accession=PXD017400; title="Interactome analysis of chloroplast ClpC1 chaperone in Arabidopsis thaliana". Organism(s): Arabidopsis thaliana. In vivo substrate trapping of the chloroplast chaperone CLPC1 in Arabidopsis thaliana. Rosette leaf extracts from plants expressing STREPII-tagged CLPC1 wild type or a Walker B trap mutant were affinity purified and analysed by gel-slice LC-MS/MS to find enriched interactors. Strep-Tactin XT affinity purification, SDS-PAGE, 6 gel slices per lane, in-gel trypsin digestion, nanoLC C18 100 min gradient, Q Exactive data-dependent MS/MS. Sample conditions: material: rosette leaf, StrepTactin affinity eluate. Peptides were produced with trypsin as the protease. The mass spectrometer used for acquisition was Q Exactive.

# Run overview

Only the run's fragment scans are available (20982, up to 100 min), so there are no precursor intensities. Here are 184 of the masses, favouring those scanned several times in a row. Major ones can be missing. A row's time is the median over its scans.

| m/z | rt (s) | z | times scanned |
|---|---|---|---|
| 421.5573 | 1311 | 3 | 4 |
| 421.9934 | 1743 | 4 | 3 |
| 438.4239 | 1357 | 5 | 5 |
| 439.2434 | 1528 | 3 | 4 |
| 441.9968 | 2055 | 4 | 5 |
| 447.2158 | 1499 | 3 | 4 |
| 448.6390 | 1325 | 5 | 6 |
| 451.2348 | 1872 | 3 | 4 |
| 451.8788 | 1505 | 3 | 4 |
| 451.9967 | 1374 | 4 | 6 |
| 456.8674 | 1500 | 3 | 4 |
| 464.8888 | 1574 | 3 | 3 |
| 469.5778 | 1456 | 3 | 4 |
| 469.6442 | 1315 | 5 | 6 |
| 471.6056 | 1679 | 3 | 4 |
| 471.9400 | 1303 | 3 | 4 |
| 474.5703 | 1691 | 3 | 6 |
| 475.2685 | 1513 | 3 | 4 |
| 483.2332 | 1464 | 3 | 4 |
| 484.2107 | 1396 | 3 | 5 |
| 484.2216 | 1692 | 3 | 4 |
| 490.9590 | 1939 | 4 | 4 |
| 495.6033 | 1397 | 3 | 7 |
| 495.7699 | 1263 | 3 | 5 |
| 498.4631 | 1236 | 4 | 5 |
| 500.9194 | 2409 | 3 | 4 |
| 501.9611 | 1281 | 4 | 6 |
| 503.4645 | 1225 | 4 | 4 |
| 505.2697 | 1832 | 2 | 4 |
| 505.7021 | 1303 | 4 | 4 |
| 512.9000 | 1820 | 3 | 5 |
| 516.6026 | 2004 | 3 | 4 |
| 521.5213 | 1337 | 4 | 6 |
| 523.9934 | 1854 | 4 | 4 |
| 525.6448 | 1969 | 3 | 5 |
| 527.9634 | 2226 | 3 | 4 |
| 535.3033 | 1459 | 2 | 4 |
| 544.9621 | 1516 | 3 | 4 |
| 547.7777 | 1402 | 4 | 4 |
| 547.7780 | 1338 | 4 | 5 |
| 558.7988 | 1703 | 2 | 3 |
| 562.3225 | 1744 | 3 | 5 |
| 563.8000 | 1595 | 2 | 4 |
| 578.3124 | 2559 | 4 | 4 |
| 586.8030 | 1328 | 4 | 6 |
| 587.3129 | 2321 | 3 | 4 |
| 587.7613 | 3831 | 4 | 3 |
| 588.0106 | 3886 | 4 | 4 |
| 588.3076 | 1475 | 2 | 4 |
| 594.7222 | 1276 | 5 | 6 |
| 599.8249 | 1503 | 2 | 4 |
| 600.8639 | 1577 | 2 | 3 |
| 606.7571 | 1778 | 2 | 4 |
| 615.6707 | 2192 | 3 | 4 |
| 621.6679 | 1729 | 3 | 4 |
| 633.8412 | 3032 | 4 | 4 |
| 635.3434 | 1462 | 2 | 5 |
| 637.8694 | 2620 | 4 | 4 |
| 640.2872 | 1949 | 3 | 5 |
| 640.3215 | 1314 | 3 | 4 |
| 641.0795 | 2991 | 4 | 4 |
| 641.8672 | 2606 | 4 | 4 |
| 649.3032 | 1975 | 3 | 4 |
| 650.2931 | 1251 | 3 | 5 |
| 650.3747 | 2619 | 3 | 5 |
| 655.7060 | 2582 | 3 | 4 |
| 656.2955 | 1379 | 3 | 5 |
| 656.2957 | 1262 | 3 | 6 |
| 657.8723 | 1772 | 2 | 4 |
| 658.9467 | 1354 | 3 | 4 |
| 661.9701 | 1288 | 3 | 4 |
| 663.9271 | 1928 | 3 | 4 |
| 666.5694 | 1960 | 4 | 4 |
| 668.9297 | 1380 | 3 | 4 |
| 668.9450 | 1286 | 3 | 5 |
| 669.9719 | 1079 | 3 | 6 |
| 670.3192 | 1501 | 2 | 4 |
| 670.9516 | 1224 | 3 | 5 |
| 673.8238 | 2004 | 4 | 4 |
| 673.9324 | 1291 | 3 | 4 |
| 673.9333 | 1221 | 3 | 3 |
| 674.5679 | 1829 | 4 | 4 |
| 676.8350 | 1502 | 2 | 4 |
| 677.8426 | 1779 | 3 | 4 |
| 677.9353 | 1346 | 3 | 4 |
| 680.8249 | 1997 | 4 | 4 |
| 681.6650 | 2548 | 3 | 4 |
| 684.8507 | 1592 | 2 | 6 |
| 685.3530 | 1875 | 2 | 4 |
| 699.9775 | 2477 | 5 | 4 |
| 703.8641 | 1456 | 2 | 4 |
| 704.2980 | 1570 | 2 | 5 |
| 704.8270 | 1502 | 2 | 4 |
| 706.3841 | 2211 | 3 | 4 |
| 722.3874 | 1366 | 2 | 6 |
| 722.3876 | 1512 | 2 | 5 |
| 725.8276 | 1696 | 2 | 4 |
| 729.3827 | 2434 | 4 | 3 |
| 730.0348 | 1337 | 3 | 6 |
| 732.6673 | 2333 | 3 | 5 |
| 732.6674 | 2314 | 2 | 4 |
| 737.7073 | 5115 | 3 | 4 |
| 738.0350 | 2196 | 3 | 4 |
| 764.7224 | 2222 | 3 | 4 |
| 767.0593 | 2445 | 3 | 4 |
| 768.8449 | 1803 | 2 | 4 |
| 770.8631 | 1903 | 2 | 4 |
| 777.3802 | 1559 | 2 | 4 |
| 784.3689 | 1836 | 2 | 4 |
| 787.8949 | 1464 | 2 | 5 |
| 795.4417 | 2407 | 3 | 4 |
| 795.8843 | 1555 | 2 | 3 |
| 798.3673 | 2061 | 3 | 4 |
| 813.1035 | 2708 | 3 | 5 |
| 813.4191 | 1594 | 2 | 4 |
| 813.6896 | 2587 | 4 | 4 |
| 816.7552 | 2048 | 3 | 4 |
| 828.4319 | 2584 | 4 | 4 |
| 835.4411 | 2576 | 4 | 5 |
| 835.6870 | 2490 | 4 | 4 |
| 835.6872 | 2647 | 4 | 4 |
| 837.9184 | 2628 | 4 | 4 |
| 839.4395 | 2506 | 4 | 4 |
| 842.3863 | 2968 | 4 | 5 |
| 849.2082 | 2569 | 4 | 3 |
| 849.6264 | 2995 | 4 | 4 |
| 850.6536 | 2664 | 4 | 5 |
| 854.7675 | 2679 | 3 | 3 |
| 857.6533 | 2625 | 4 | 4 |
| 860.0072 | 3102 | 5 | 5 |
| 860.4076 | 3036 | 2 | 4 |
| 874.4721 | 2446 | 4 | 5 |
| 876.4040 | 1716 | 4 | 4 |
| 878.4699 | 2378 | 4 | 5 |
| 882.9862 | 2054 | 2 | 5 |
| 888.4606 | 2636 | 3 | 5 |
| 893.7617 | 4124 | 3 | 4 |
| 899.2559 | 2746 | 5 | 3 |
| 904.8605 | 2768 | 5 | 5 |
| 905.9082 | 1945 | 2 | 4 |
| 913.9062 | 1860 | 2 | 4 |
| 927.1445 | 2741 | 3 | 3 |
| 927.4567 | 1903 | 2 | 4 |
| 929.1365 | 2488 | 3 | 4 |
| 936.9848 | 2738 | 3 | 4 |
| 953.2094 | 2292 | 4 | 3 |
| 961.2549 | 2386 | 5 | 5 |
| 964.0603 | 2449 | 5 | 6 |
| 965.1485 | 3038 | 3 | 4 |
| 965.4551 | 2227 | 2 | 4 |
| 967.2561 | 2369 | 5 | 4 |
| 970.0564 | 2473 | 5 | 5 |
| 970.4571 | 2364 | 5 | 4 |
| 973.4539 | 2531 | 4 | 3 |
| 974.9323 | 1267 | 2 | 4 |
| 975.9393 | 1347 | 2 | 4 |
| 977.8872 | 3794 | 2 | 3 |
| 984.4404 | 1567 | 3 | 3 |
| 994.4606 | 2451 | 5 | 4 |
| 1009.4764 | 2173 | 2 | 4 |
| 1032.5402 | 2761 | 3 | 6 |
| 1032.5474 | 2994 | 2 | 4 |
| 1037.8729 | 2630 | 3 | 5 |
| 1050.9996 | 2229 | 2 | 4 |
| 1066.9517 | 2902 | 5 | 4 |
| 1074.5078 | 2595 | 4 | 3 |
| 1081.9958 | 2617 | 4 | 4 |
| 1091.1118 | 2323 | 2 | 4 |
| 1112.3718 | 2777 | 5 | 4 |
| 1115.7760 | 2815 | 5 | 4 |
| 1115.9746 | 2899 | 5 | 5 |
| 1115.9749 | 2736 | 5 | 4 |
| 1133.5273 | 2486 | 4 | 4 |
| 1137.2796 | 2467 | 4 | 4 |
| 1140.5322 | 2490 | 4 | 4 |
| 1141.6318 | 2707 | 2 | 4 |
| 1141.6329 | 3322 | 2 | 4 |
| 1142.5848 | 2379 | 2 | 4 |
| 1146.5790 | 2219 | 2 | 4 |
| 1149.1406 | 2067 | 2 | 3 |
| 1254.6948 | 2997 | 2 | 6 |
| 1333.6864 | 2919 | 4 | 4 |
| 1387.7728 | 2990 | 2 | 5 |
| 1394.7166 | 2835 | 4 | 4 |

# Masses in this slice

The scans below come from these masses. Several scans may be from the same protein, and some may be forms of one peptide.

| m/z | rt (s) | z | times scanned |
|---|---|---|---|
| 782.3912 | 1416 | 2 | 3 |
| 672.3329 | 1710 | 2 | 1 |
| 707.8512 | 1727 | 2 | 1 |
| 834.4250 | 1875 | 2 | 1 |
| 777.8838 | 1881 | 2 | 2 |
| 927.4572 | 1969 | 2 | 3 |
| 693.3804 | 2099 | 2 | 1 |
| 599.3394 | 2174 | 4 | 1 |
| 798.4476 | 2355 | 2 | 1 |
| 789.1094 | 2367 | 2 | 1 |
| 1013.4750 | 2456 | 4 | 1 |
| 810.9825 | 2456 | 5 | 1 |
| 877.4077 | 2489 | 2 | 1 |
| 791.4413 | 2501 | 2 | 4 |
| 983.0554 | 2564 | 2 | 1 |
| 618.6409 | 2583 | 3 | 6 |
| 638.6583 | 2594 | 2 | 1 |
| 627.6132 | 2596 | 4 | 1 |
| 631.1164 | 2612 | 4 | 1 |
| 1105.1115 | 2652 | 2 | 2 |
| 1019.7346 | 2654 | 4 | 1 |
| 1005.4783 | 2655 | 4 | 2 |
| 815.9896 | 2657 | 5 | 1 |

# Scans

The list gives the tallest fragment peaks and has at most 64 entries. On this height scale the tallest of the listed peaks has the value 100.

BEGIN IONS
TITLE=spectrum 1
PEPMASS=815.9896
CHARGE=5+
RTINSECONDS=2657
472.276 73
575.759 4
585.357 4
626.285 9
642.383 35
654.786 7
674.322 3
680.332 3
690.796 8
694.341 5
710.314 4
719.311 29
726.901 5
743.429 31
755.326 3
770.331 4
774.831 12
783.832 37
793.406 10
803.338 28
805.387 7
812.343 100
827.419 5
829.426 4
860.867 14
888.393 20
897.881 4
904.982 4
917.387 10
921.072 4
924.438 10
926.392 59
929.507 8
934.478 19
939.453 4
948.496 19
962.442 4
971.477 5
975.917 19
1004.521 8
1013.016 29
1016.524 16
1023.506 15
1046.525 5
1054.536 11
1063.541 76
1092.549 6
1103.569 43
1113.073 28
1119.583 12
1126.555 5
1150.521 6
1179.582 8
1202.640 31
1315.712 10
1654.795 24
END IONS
First choice: GK[+57.0215]EM[+15.9949]SKAESETGEEGPMVTESDIQHIVSSWTGIPVEK (very low, 25%); or GKEM[+15.9949]SK[+57.0215]AESETGEEGPMVTESDIQHIVSSWTGIPVEK (very low, 25%); or [+57.0215]-GKEM[+15.9949]SKAESETGEEGPMVTESDIQHIVSSWTGIPVEK (very low, 10%); or GKE[+57.0215]M[+15.9949]SKAESETGEEGPMVTESDIQHIVSSWTGIPVEK (very low, 10%)
The doubt is over which residue is modified.
Fragment assignments (top candidate): 472.28 -> y4; 585.36 -> y5; 642.38 -> y6; 743.43 -> y7; 929.51 -> y8; 1016.52 -> y9; 1103.57 -> y10; 1202.64 -> y11; 1315.71 -> y12; 726.90 -> y13++; 904.98 -> y16++; 948.50 -> y17++; 1013.02 -> y18++; 1063.54 -> y19++; 1113.07 -> y20++; 805.39 -> b7; 1150.52 -> b10; 575.76 -> b10++; 626.29 -> b11++; 654.79 -> b12++; 719.31 -> b13++; 783.83 -> b14++; 812.34 -> b15++; 860.87 -> b16++; 926.39 -> b17++; 975.92 -> b18++; 921.07 -> b25+++; 1054.54 -> y19-H2O++; 710.31 -> b13-H2O++; 774.83 -> b14-H2O++; 803.34 -> b15-H2O++

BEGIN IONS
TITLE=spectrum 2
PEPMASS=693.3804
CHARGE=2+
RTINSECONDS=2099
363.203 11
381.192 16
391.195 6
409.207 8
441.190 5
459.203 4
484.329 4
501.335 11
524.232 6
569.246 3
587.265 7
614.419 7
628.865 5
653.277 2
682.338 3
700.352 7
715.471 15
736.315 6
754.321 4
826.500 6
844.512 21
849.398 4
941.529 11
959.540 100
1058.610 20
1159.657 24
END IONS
First choice: EPTVDETIQILK (high, 99%)
Fragment assignments: 501.34 -> y4; 614.42 -> y5; 715.47 -> y6; 844.51 -> y7; 959.54 -> y8; 1058.61 -> y9; 1159.66 -> y10; 628.87 -> y11++; 826.50 -> y7-H2O; 941.53 -> y8-H2O; 409.21 -> b4-H2O; 524.23 -> b5-H2O; 653.28 -> b6-H2O; 754.32 -> b7-H2O

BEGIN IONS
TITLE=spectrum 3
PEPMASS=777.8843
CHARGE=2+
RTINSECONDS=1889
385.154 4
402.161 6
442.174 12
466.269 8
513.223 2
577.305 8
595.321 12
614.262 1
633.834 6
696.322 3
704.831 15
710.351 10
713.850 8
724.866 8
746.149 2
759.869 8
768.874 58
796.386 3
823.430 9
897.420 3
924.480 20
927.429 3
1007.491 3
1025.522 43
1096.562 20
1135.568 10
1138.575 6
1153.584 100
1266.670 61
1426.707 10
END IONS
First choice: QC[+57.0215]IGATTLDEYRK (low, 50%); or QC[+57.0215]IGATTIDEYRK (low, 50%)
The I/L forms fit the peaks equally well.
Fragment assignments (top candidate): 466.27 -> y3; 595.32 -> y4; 710.35 -> y5; 823.43 -> y6; 924.48 -> y7; 1025.52 -> y8; 1096.56 -> y9; 1153.58 -> y10; 577.31 -> y10++; 1266.67 -> y11; 633.83 -> y11++; 1426.71 -> y12; 713.85 -> y12++; 704.83 -> b12++; 1135.57 -> y10-H2O; 385.15 -> b3-NH3; 442.17 -> b4-NH3; 513.22 -> b5-NH3; 614.26 -> b6-NH3; 696.32 -> b12-NH3++; 768.87 -> parent-H2O++

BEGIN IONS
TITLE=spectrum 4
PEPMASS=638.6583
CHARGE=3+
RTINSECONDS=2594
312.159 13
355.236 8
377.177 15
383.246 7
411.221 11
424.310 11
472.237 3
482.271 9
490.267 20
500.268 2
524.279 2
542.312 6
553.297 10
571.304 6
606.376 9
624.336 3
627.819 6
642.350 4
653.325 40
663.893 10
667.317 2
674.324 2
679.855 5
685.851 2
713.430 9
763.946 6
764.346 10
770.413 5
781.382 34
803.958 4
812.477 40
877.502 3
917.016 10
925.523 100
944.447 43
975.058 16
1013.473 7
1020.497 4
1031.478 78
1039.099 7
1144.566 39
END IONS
First choice: ESLVAAAQLSYQYISDR (high, 99%)
Fragment assignments: 377.18 -> y3; 490.27 -> y4; 653.33 -> y5; 781.38 -> y6; 944.45 -> y7; 1031.48 -> y8; 1144.57 -> y9; 500.27 -> b5; 571.30 -> b6; 642.35 -> b7; 770.41 -> b8; 764.35 -> y6-NH3; 1013.47 -> y8-H2O; 627.82 -> y10-H2O++; 312.16 -> b3-H2O; 411.22 -> b4-H2O; 553.30 -> b6-H2O; 624.34 -> b7-H2O; 355.24 -> LVAA internal

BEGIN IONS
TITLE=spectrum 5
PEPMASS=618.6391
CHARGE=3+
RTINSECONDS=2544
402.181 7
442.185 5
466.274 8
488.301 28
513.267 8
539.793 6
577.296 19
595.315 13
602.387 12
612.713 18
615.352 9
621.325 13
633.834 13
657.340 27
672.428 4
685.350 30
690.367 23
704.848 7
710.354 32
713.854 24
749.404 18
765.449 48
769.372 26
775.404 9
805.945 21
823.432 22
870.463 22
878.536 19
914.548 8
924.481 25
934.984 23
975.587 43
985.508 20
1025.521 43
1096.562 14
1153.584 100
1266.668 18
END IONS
First choice: GELQC[+57.0215]IGATTLDEYRK (low, 50%); or GELQC[+57.0215]IGATTIDEYRK (low, 50%)
The I/L forms fit the peaks equally well.
Fragment assignments (top candidate): 466.27 -> y3; 595.32 -> y4; 710.35 -> y5; 823.43 -> y6; 924.48 -> y7; 1025.52 -> y8; 513.27 -> y8++; 1096.56 -> y9; 1153.58 -> y10; 577.30 -> y10++; 1266.67 -> y11; 633.83 -> y11++; 713.85 -> y12++; 704.85 -> y12-H2O++; 769.37 -> y13-NH3++; 402.18 -> LQC[+57.0215] internal

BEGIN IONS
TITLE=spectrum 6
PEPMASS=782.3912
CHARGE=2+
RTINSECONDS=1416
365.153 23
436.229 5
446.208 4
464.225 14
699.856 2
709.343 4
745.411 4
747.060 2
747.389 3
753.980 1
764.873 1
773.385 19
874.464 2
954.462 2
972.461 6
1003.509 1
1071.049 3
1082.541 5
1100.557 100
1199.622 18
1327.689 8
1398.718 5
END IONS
First choice: [+27.9949]-HAQVPEEARELEK (fairly high, 90%)
Fragment assignments: 745.41 -> y6; 874.46 -> y7; 1003.51 -> y8; 1100.56 -> y9; 1199.62 -> y10; 1327.69 -> y11; 1398.72 -> y12; 699.86 -> y12++; 365.15 -> b3; 464.23 -> b4; 709.34 -> b12++; 1082.54 -> y9-H2O; 446.21 -> b4-H2O; 436.23 -> a4; 773.39 -> parent-H2O++

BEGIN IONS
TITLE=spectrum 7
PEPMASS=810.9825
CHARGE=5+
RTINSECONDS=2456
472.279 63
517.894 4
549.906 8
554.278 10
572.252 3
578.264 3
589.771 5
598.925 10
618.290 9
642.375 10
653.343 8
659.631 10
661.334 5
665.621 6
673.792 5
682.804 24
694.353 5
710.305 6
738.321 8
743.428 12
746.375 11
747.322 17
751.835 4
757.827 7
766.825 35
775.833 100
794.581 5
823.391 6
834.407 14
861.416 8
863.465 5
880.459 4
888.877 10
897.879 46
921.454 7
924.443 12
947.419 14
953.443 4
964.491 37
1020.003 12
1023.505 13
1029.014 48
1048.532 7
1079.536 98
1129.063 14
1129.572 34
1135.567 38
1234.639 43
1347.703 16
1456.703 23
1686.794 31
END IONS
First choice: GKEMSKAESETGEEGPM[+15.9949]VTESDIQHIVSSW[+31.9898]TGIPVEK (medium, 75%); or GKEMSKAESETGEEGP[+15.9949]MVTESDIQHIVSSW[+31.9898]TGIPVEK (very low, 10%)
The doubt is over which residue is modified.
Fragment assignments (top candidate): 472.28 -> y4; 642.38 -> y6; 743.43 -> y7; 1048.53 -> y9; 1135.57 -> y10; 1234.64 -> y11; 1347.70 -> y12; 863.47 -> y15++; 964.49 -> y17++; 1029.01 -> y18++; 1079.54 -> y19++; 1129.06 -> y20++; 834.41 -> y22+++; 661.33 -> b6; 861.42 -> b8; 589.77 -> b11++; 618.29 -> b12++; 682.80 -> b13++; 747.32 -> b14++; 775.83 -> b15++; 549.91 -> b16+++; 897.88 -> b17++; 598.93 -> b17+++; 947.42 -> b18++; 665.62 -> b19+++; 1020.00 -> y18-H2O++; 1686.79 -> y31-H2O++; 673.79 -> b13-H2O++; 738.32 -> b14-H2O++; 766.83 -> b15-H2O++; 888.88 -> b17-H2O++; 1129.57 -> y20++ iso1

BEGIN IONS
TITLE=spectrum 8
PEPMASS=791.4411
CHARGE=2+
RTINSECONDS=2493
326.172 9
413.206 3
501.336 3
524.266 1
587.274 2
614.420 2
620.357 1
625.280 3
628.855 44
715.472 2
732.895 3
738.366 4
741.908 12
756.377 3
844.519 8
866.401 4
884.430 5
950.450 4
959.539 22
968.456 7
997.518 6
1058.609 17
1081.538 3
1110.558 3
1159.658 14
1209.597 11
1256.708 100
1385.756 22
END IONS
Compared with scan 2, the neutral mass is about 196.12 Da heavier. Recurring here: that scan's y4, y5, y6, y7, y8, y9, y10 and y11++.
First choice: VPEPTVDETIQILK (high, 99%)
Fragment assignments: 501.34 -> y4; 614.42 -> y5; 715.47 -> y6; 844.52 -> y7; 959.54 -> y8; 1058.61 -> y9; 1159.66 -> y10; 1256.71 -> y11; 628.86 -> y11++; 1385.76 -> y12; 741.91 -> y13++; 326.17 -> b3; 524.27 -> b5; 738.37 -> b7; 968.46 -> b9; 1081.54 -> b10; 1209.60 -> b11; 732.90 -> y13-H2O++; 950.45 -> b9-H2O; 413.21 -> PTVD internal

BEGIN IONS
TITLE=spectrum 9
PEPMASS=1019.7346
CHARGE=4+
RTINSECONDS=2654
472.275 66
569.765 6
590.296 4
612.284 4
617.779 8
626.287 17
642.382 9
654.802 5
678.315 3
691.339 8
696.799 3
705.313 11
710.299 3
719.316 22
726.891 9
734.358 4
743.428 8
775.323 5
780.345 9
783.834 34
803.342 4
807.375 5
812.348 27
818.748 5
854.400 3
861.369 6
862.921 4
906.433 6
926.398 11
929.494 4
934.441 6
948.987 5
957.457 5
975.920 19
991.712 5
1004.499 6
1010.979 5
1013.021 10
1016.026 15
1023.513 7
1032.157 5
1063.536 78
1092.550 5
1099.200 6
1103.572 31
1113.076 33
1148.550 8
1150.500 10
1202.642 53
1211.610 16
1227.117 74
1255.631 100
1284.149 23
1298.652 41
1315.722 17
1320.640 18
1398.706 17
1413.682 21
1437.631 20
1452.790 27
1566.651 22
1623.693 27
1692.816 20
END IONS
First choice: GKEM[+15.9949]SK[+57.0215]AESETGEEGPMVTESDIQHIVSSWTGIPVEK (very low, 25%); or GK[+57.0215]EM[+15.9949]SKAESETGEEGPMVTESDIQHIVSSWTGIPVEK (very low, 25%); or GKE[+57.0215]M[+15.9949]SKAESETGEEGPMVTESDIQHIVSSWTGIPVEK (very low, 10%)
The doubt is over which residue is modified.
Fragment assignments (top candidate): 472.28 -> y4; 642.38 -> y6; 743.43 -> y7; 929.49 -> y8; 1103.57 -> y10; 1202.64 -> y11; 1315.72 -> y12; 1452.79 -> y13; 726.89 -> y13++; 1013.02 -> y18++; 1063.54 -> y19++; 1113.08 -> y20++; 1227.12 -> y22++; 1255.63 -> y23++; 734.36 -> b6; 934.44 -> b8; 1150.50 -> b10; 626.29 -> b11++; 654.80 -> b12++; 1437.63 -> b13; 719.32 -> b13++; 1566.65 -> b14; 783.83 -> b14++; 1623.69 -> b15; 812.35 -> b15++; 926.40 -> b17++; 975.92 -> b18++; 1004.50 -> y18-NH3++; 957.46 -> b9-CH4SO; 710.30 -> b13-H2O++; 775.32 -> b14-NH3++; 803.34 -> b15-H2O++; 906.43 -> a8

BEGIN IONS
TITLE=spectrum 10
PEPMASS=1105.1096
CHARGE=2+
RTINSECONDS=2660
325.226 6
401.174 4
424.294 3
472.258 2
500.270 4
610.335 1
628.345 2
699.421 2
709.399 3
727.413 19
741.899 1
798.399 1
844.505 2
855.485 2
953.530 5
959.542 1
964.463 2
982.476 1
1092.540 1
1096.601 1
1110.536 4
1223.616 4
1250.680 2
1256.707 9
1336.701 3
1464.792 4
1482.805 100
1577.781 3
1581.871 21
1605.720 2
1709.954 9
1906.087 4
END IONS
Compared with scan 8, the neutral mass is about 627.34 Da heavier. The peaks in common include that scan's y7, y8, y11 and y13++.
First choice: [+27.9949]-FQPVKVPEPTVDETIQILK (fairly high, 85%)
Fragment assignments: 844.51 -> y7; 959.54 -> y8; 1256.71 -> y11; 1482.81 -> y13; 741.90 -> y13++; 1581.87 -> y14; 1709.95 -> y15; 855.49 -> y15++; 1906.09 -> y17; 401.17 -> b3; 628.35 -> b5; 727.41 -> b6; 1250.68 -> b11; 798.40 -> b14++; 1464.79 -> y13-H2O; 610.34 -> b5-H2O; 709.40 -> b6-H2O; 1577.78 -> b14-H2O; 699.42 -> a6; 1096.60 -> parent-NH3++

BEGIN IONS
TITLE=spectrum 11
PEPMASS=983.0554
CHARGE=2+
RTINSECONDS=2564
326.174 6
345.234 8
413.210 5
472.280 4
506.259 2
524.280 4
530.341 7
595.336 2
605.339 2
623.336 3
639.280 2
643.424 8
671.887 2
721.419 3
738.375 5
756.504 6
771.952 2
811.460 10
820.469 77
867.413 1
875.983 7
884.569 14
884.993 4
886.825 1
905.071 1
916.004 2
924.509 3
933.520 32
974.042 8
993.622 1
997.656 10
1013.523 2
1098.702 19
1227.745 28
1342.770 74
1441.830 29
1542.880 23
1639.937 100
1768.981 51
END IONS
Compared with scan 8, this peptide measures about 383.23 Da heavier. Recurring here: that scan's b3 and b7. Shifted by that mass: scan 8's y4 to 884.57 (y7 here), y5 to 997.66 (y8 here), y6 to 1098.70 (y9 here), y7 to 1227.75 (y10 here), y8 to 1342.77 (y11 here).
First choice: VPEPTVDETIQILK[+57.0215]GLR (medium, 70%)
Fragment assignments: 530.34 -> y4; 643.42 -> y5; 756.50 -> y6; 884.57 -> y7; 997.66 -> y8; 1098.70 -> y9; 1227.75 -> y10; 1342.77 -> y11; 671.89 -> y11++; 1441.83 -> y12; 721.42 -> y12++; 1542.88 -> y13; 771.95 -> y13++; 1639.94 -> y14; 820.47 -> y14++; 1768.98 -> y15; 884.99 -> y15++; 933.52 -> y16++; 326.17 -> b3; 524.28 -> b5; 623.34 -> b6; 738.38 -> b7; 867.41 -> b8; 811.46 -> y14-H2O++; 875.98 -> y15-H2O++; 924.51 -> y16-H2O++; 506.26 -> b5-H2O; 605.34 -> b6-H2O; 974.04 -> parent-H2O++

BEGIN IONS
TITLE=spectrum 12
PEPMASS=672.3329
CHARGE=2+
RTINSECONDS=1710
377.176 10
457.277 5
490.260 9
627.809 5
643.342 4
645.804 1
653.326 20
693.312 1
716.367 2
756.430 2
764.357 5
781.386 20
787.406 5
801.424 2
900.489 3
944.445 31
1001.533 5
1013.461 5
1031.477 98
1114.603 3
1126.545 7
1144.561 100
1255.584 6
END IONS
Compared with scan 4, the neutral mass is about 570.30 Da lighter. The peaks in common include scan 4's y3, y4, y5, y6, y7, y8 and y9.
First choice: AQLSYQYISDR (high, 99%)
Fragment assignments: 377.18 -> y3; 490.26 -> y4; 653.33 -> y5; 781.39 -> y6; 944.45 -> y7; 1031.48 -> y8; 1144.56 -> y9; 764.36 -> y6-NH3; 1013.46 -> y8-H2O; 1126.55 -> y9-H2O; 1255.58 -> y10-NH3; 627.81 -> y10-H2O++

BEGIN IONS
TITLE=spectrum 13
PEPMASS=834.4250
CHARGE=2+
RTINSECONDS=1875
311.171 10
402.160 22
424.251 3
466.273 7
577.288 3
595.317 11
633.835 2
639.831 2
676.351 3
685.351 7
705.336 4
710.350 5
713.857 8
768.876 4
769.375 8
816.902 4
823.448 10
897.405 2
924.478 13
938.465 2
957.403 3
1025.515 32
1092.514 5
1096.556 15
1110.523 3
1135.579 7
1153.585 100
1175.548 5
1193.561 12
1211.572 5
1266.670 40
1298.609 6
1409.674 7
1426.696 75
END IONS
First choice: LQC[+57.0215]IGATTLDEYRK (low, 50%); or LQC[+57.0215]IGATTIDEYRK (low, 50%)
The I/L forms fit the peaks equally well.
Fragment assignments (top candidate): 466.27 -> y3; 595.32 -> y4; 710.35 -> y5; 924.48 -> y7; 1025.52 -> y8; 1096.56 -> y9; 1153.59 -> y10; 577.29 -> y10++; 1266.67 -> y11; 633.84 -> y11++; 1426.70 -> y12; 713.86 -> y12++; 1135.58 -> y10-H2O; 1409.67 -> y12-NH3; 705.34 -> y12-NH3++; 768.88 -> y13-H2O++; 769.38 -> y13-NH3++

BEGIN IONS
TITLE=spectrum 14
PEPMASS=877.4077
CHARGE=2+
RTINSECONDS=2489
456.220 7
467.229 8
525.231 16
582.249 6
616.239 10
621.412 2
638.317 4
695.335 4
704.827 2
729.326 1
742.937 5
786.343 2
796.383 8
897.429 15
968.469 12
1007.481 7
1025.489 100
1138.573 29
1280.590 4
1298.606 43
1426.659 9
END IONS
First choice: [+27.9949]-GELQC[+57.0215]IGATTLDEYR (low, 40%); or [+27.9949]-GELQC[+57.0215]IGATTIDEYR (low, 40%)
The I/L forms fit the peaks equally well.
Fragment assignments (top candidate): 467.23 -> y3; 582.25 -> y4; 695.34 -> y5; 796.38 -> y6; 897.43 -> y7; 968.47 -> y8; 1025.49 -> y9; 1138.57 -> y10; 1298.61 -> y11; 1426.66 -> y12; 616.24 -> b5; 729.33 -> b6; 786.34 -> b7; 1007.48 -> y9-H2O; 1280.59 -> y11-H2O; 704.83 -> y12-H2O++

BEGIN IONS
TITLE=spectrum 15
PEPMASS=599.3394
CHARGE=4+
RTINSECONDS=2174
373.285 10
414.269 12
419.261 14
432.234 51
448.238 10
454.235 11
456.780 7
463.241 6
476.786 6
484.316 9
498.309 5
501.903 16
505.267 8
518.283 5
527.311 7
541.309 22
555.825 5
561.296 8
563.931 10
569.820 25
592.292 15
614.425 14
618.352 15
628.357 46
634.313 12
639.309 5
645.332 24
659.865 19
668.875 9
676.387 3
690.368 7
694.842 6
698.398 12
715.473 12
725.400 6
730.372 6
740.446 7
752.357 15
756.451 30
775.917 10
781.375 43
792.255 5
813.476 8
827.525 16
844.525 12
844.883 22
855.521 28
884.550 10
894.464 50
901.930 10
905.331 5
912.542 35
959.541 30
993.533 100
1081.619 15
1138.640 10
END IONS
First choice: RFQPVKVPE[+57.0215]PTVDETIQILK (very low, 35%); or RFQPVK[+57.0215]VPEPTVDETIQILK (very low, 35%)
The doubt is over which residue is modified.
Fragment assignments (top candidate): 373.29 -> y3; 614.43 -> y5; 715.47 -> y6; 844.53 -> y7; 959.54 -> y8; 432.23 -> b3; 628.36 -> b5; 756.45 -> b6; 855.52 -> b7; 476.79 -> b8++; 1138.64 -> b9; 569.82 -> b9++; 618.35 -> b10++; 668.88 -> b11++; 775.92 -> b13++; 484.32 -> y4-NH3; 419.26 -> b7-H2O++; 659.87 -> b11-H2O++; 827.53 -> a7

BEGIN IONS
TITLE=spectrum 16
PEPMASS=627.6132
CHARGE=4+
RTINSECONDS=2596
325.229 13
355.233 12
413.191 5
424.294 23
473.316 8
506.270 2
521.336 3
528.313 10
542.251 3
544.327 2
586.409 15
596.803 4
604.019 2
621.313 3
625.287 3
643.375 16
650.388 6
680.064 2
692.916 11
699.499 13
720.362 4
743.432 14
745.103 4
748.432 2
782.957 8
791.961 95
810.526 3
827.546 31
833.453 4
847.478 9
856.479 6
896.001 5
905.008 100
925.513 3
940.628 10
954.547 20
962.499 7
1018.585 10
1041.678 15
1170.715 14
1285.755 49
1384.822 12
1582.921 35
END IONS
First choice: FQPVKVPEPTVDETIQILKGLR (high, 99%)
Fragment assignments: 473.32 -> y4; 586.41 -> y5; 699.50 -> y6; 827.55 -> y7; 940.63 -> y8; 1041.68 -> y9; 521.34 -> y9++; 1170.72 -> y10; 1285.76 -> y11; 643.38 -> y11++; 1384.82 -> y12; 692.92 -> y12++; 743.43 -> y13++; 1582.92 -> y14; 791.96 -> y14++; 528.31 -> y14+++; 856.48 -> y15++; 905.01 -> y16++; 954.55 -> y17++; 1018.59 -> y18++; 925.51 -> b8; 810.53 -> y7-NH3; 782.96 -> y14-H2O++; 847.48 -> y15-H2O++; 896.00 -> y16-H2O++; 355.23 -> IQI internal; 424.29 -> PVKV internal; 650.39 -> PVKVPE internal

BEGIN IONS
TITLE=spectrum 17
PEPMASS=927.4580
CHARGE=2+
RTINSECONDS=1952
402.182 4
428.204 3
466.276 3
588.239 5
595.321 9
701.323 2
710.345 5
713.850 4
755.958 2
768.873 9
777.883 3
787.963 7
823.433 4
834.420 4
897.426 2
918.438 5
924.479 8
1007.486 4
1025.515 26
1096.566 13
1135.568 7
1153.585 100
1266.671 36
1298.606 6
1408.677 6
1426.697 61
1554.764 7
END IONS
First choice: GELQC[+57.0215]IGATTLDEYRK (low, 50%); or GELQC[+57.0215]IGATTIDEYRK (low, 50%)
The I/L forms fit the peaks equally well.
Fragment assignments (top candidate): 466.28 -> y3; 595.32 -> y4; 710.35 -> y5; 823.43 -> y6; 924.48 -> y7; 1025.52 -> y8; 1096.57 -> y9; 1153.59 -> y10; 1266.67 -> y11; 1426.70 -> y12; 713.85 -> y12++; 1554.76 -> y13; 777.88 -> y13++; 834.42 -> y14++; 588.24 -> b5; 701.32 -> b6; 1135.57 -> y10-H2O; 1408.68 -> y12-H2O; 768.87 -> y13-H2O++; 918.44 -> parent-H2O++; 402.18 -> LQC[+57.0215] internal

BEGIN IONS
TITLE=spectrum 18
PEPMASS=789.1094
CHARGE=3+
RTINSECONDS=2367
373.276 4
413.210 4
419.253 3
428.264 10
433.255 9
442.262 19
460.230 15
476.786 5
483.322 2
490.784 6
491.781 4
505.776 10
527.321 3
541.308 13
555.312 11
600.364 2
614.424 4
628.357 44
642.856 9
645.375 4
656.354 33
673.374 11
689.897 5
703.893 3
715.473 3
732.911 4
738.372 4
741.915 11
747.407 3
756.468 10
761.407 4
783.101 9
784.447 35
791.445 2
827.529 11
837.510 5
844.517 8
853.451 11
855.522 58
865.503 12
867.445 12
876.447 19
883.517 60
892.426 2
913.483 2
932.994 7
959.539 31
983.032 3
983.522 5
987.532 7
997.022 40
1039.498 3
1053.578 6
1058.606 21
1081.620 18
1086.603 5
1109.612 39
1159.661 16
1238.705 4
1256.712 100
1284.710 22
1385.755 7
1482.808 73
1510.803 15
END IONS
Compared with scan 10, this peptide measures about 156.10 Da heavier. The peaks in common include scan 10's y7, y8, y11, y13 and y13++. Moved by the same mass, divided by the ion's charge: scan 10's b5 to 784.45 (b6 here), b6 to 883.52 (b7 here), b14++ to 876.45 (b15++ here).
First choice: [+27.9949]-RFQPVKVPEPTVDETIQILK (medium, 75%)
Fragment assignments: 614.42 -> y5; 715.47 -> y6; 844.52 -> y7; 959.54 -> y8; 1058.61 -> y9; 1159.66 -> y10; 1256.71 -> y11; 1385.76 -> y12; 1482.81 -> y13; 741.92 -> y13++; 791.45 -> y14++; 460.23 -> b3; 656.35 -> b5; 784.45 -> b6; 883.52 -> b7; 442.26 -> b7++; 490.78 -> b8++; 1109.61 -> b9; 555.31 -> b9++; 703.89 -> b12++; 761.41 -> b13++; 876.45 -> b15++; 932.99 -> b16++; 997.02 -> b17++; 1238.71 -> y11-H2O; 865.50 -> b7-H2O; 433.26 -> b7-H2O++; 867.45 -> b15-H2O++; 628.36 -> a5; 855.52 -> a7; 1081.62 -> a9; 783.10 -> parent-H2O+++

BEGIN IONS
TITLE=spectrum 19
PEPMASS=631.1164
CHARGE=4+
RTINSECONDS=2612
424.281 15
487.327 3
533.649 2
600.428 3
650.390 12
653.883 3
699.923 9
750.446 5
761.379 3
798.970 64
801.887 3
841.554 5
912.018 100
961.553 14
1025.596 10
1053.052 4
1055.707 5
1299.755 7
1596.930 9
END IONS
Against scan 16, the neutral mass is about 14.01 Da heavier. Moved by the same mass: that scan's y4 to 487.33, y5 to 600.43, y7 to 841.55, y9 to 1055.71, y11 to 1299.76.
First choice: FQPVKVPEPTVDETIQILK[+14.0157]GLR (medium, 65%); or FQPVKVPEPTVDETIQILKGLR[+14.0157] (very low, 20%)
The doubt is over which residue is modified.
Fragment assignments (top candidate): 487.33 -> y4; 600.43 -> y5; 841.55 -> y7; 1055.71 -> y9; 1299.76 -> y11; 650.39 -> y11++; 699.92 -> y12++; 750.45 -> y13++; 1596.93 -> y14; 798.97 -> y14++; 912.02 -> y16++; 961.55 -> y17++; 1025.60 -> y18++

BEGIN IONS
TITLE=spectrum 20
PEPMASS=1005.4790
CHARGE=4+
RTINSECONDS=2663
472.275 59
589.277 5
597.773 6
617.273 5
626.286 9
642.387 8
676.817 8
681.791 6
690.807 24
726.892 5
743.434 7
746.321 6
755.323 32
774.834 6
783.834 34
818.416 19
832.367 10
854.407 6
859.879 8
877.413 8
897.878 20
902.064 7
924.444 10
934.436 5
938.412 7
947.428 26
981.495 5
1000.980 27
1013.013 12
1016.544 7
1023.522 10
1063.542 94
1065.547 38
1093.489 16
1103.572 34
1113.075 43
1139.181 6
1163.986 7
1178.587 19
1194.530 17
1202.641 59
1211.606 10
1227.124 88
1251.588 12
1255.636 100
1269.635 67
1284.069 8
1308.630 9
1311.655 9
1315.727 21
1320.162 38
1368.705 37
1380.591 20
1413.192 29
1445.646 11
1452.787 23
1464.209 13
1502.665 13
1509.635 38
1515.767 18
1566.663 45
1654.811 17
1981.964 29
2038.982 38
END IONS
First choice: GKEM[+15.9949]SKAESETGEEGPMVTESDIQHIVSSWTGIPVEK (high, 99%)
Fragment assignments: 472.28 -> y4; 642.39 -> y6; 743.43 -> y7; 1016.54 -> y9; 1103.57 -> y10; 1202.64 -> y11; 1315.73 -> y12; 1452.79 -> y13; 726.89 -> y13++; 1013.01 -> y18++; 1063.54 -> y19++; 1113.08 -> y20++; 1178.59 -> y21++; 1227.12 -> y22++; 818.42 -> y22+++; 1255.64 -> y23++; 1320.16 -> y24++; 1413.19 -> y26++; 877.41 -> b8; 1093.49 -> b10; 1194.53 -> b11; 597.77 -> b11++; 626.29 -> b12++; 1380.59 -> b13; 690.81 -> b13++; 1509.64 -> b14; 755.32 -> b14++; 1566.66 -> b15; 783.83 -> b15++; 832.37 -> b16++; 897.88 -> b17++; 947.43 -> b18++; 1284.07 -> b24++; 902.06 -> b25+++; 1311.66 -> y24-NH3++; 617.27 -> b12-H2O++; 681.79 -> b13-H2O++; 1445.65 -> b14-CH4SO; 746.32 -> b14-H2O++; 1502.67 -> b15-CH4SO; 774.83 -> b15-H2O++; 938.41 -> b18-H2O++; 1000.98 -> parent-H2O++++

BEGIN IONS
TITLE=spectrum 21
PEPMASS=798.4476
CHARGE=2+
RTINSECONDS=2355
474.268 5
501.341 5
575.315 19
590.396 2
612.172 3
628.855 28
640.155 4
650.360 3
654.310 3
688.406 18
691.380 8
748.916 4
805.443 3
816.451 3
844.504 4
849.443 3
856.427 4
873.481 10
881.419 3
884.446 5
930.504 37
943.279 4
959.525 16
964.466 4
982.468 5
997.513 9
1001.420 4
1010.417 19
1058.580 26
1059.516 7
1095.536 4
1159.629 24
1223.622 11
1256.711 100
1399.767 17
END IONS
Against scan 8, this peptide measures about 14.01 Da heavier. The peaks in common include scan 8's y4, y7, y8, y11 and y11++. Shifted by that mass, divided by the ion's charge: scan 8's b9 to 982.47, b10 to 1095.54, b11 to 1223.62, y12 to 1399.77, y13++ to 748.92.
First choice: VPE[+14.0157]PTVDETIQILK (fairly high, 90%)
Fragment assignments: 501.34 -> y4; 844.50 -> y7; 959.53 -> y8; 1256.71 -> y11; 628.86 -> y11++; 1399.77 -> y12; 748.92 -> y13++; 881.42 -> b8; 982.47 -> b9; 1095.54 -> b10; 1223.62 -> b11; 691.38 -> y12-H2O++; 964.47 -> b9-H2O

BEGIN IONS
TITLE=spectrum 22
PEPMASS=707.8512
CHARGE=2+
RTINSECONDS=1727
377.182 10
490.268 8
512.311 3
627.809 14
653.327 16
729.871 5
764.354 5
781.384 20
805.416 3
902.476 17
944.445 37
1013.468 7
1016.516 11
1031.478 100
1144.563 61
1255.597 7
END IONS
Compared with scan 12, the neutral mass is about 71.04 Da heavier. Shared peaks include that scan's y3, y4, y5, y6, y7, y8 and y9.
First choice: AAQLSYQYISDR (high, 99%)
Fragment assignments: 377.18 -> y3; 490.27 -> y4; 653.33 -> y5; 781.38 -> y6; 944.45 -> y7; 1031.48 -> y8; 1144.56 -> y9; 764.35 -> y6-NH3; 1013.47 -> y8-H2O; 1255.60 -> y10-NH3; 627.81 -> y10-H2O++

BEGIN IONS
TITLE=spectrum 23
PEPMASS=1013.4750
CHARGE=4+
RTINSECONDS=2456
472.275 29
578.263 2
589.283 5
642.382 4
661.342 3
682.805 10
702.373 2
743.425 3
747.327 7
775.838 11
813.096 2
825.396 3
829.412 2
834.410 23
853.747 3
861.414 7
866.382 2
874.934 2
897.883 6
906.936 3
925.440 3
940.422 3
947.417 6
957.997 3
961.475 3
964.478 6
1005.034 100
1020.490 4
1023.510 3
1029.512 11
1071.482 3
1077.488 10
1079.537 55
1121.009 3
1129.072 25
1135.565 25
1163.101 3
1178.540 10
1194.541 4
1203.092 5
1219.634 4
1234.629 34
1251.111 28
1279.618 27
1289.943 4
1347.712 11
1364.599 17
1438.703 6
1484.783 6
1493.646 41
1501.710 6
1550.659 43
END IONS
First choice: GKEMSKAESETGEEGPM[+15.9949]VTESDIQHIVSSW[+31.9898]TGIPVEK (very low, 25%); or GKEMSKAESETGEEGP[+15.9949]MVTESDIQHIVSSW[+31.9898]TGIPVEK (very low, 15%)
The doubt is over which residue is modified.
Fragment assignments (top candidate): 472.28 -> y4; 642.38 -> y6; 743.43 -> y7; 1135.57 -> y10; 1234.63 -> y11; 1347.71 -> y12; 1484.78 -> y13; 964.48 -> y17++; 1079.54 -> y19++; 1129.07 -> y20++; 1251.11 -> y22++; 834.41 -> y22+++; 1279.62 -> y23++; 661.34 -> b6; 861.41 -> b8; 1077.49 -> b10; 1178.54 -> b11; 1364.60 -> b13; 682.81 -> b13++; 1493.65 -> b14; 747.33 -> b14++; 1550.66 -> b15; 775.84 -> b15++; 897.88 -> b17++; 947.42 -> b18++; 1020.49 -> y18-NH3++

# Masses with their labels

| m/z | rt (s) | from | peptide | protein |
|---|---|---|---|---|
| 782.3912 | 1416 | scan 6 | [+27.9949]-HAQVPEEARELEK | CLPC1 |
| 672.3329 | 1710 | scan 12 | AQLSYQYISDR | CLPC1 |
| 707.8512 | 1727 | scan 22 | AAQLSYQYISDR | CLPC1 |
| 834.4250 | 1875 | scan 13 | LQC[+57.0215]IGATTLDEYRK (I or L uncertain) | CLPC1 (or a close relative) |
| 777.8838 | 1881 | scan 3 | QC[+57.0215]IGATTLDEYRK (I or L uncertain) | CLPC1 (or a close relative) |
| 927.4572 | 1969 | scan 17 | GELQC[+57.0215]IGATTLDEYRK (I or L uncertain) | CLPC1 (or a close relative) |
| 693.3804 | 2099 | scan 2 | EPTVDETIQILK | CLPC1 |
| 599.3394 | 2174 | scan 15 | RFQPVKVPE[+57.0215]PTVDETIQILK (only a guess) | CLPC1, if the peptide is right |
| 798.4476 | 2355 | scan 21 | VPE[+14.0157]PTVDETIQILK | CLPC1 |
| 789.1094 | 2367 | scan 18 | [+27.9949]-RFQPVKVPEPTVDETIQILK (uncertain) | CLPC1, if the peptide is right |
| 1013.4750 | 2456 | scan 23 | GKEMSKAESETGEEGPM[+15.9949]VTESDIQHIVSSW[+31.9898]TGIPVEK (only a guess) | CLPC1, if the peptide is right |
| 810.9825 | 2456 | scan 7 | GKEMSKAESETGEEGPM[+15.9949]VTESDIQHIVSSW[+31.9898]TGIPVEK (site uncertain) | CLPC1 |
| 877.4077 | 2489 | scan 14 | [+27.9949]-GELQC[+57.0215]IGATTLDEYR (I or L uncertain) | CLPC1 (or a close relative) |
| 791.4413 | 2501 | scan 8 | VPEPTVDETIQILK | CLPC1 |
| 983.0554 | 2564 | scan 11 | VPEPTVDETIQILK[+57.0215]GLR (uncertain) | CLPC1, if the peptide is right |
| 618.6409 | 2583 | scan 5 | GELQC[+57.0215]IGATTLDEYRK (I or L uncertain) | CLPC1 (or a close relative) |
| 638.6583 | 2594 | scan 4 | ESLVAAAQLSYQYISDR | CLPC1 |
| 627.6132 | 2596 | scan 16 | FQPVKVPEPTVDETIQILKGLR | CLPC1 |
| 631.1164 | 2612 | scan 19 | FQPVKVPEPTVDETIQILK[+14.0157]GLR (site uncertain) | CLPC1 |
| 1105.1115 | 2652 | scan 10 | [+27.9949]-FQPVKVPEPTVDETIQILK | CLPC1 |
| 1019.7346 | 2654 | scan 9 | GKEM[+15.9949]SK[+57.0215]AESETGEEGPMVTESDIQHIVSSWTGIPVEK (only a guess) | CLPC1, if the peptide is right |
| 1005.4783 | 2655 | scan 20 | GKEM[+15.9949]SKAESETGEEGPMVTESDIQHIVSSWTGIPVEK | CLPC1 |
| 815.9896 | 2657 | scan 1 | GK[+57.0215]EM[+15.9949]SKAESETGEEGPMVTESDIQHIVSSWTGIPVEK (only a guess) | CLPC1, if the peptide is right |

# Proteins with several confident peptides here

- Scans 2, 3, 4, 5, 6, 7, 8, 10, 12, 13, 14, 16, 17, 19, 20, 21 and 22: 13 peptides of Chaperone protein ClpC1, chloroplastic (CLPC1, Q9FI56). These scans cover residues 401-416, 428-449, 463-479, 500-512 and 554-590 of its 929 residues. 4 of the peptides could also come from a close relative. Scans 1, 9, 11, 15, 18 and 23 may belong here too.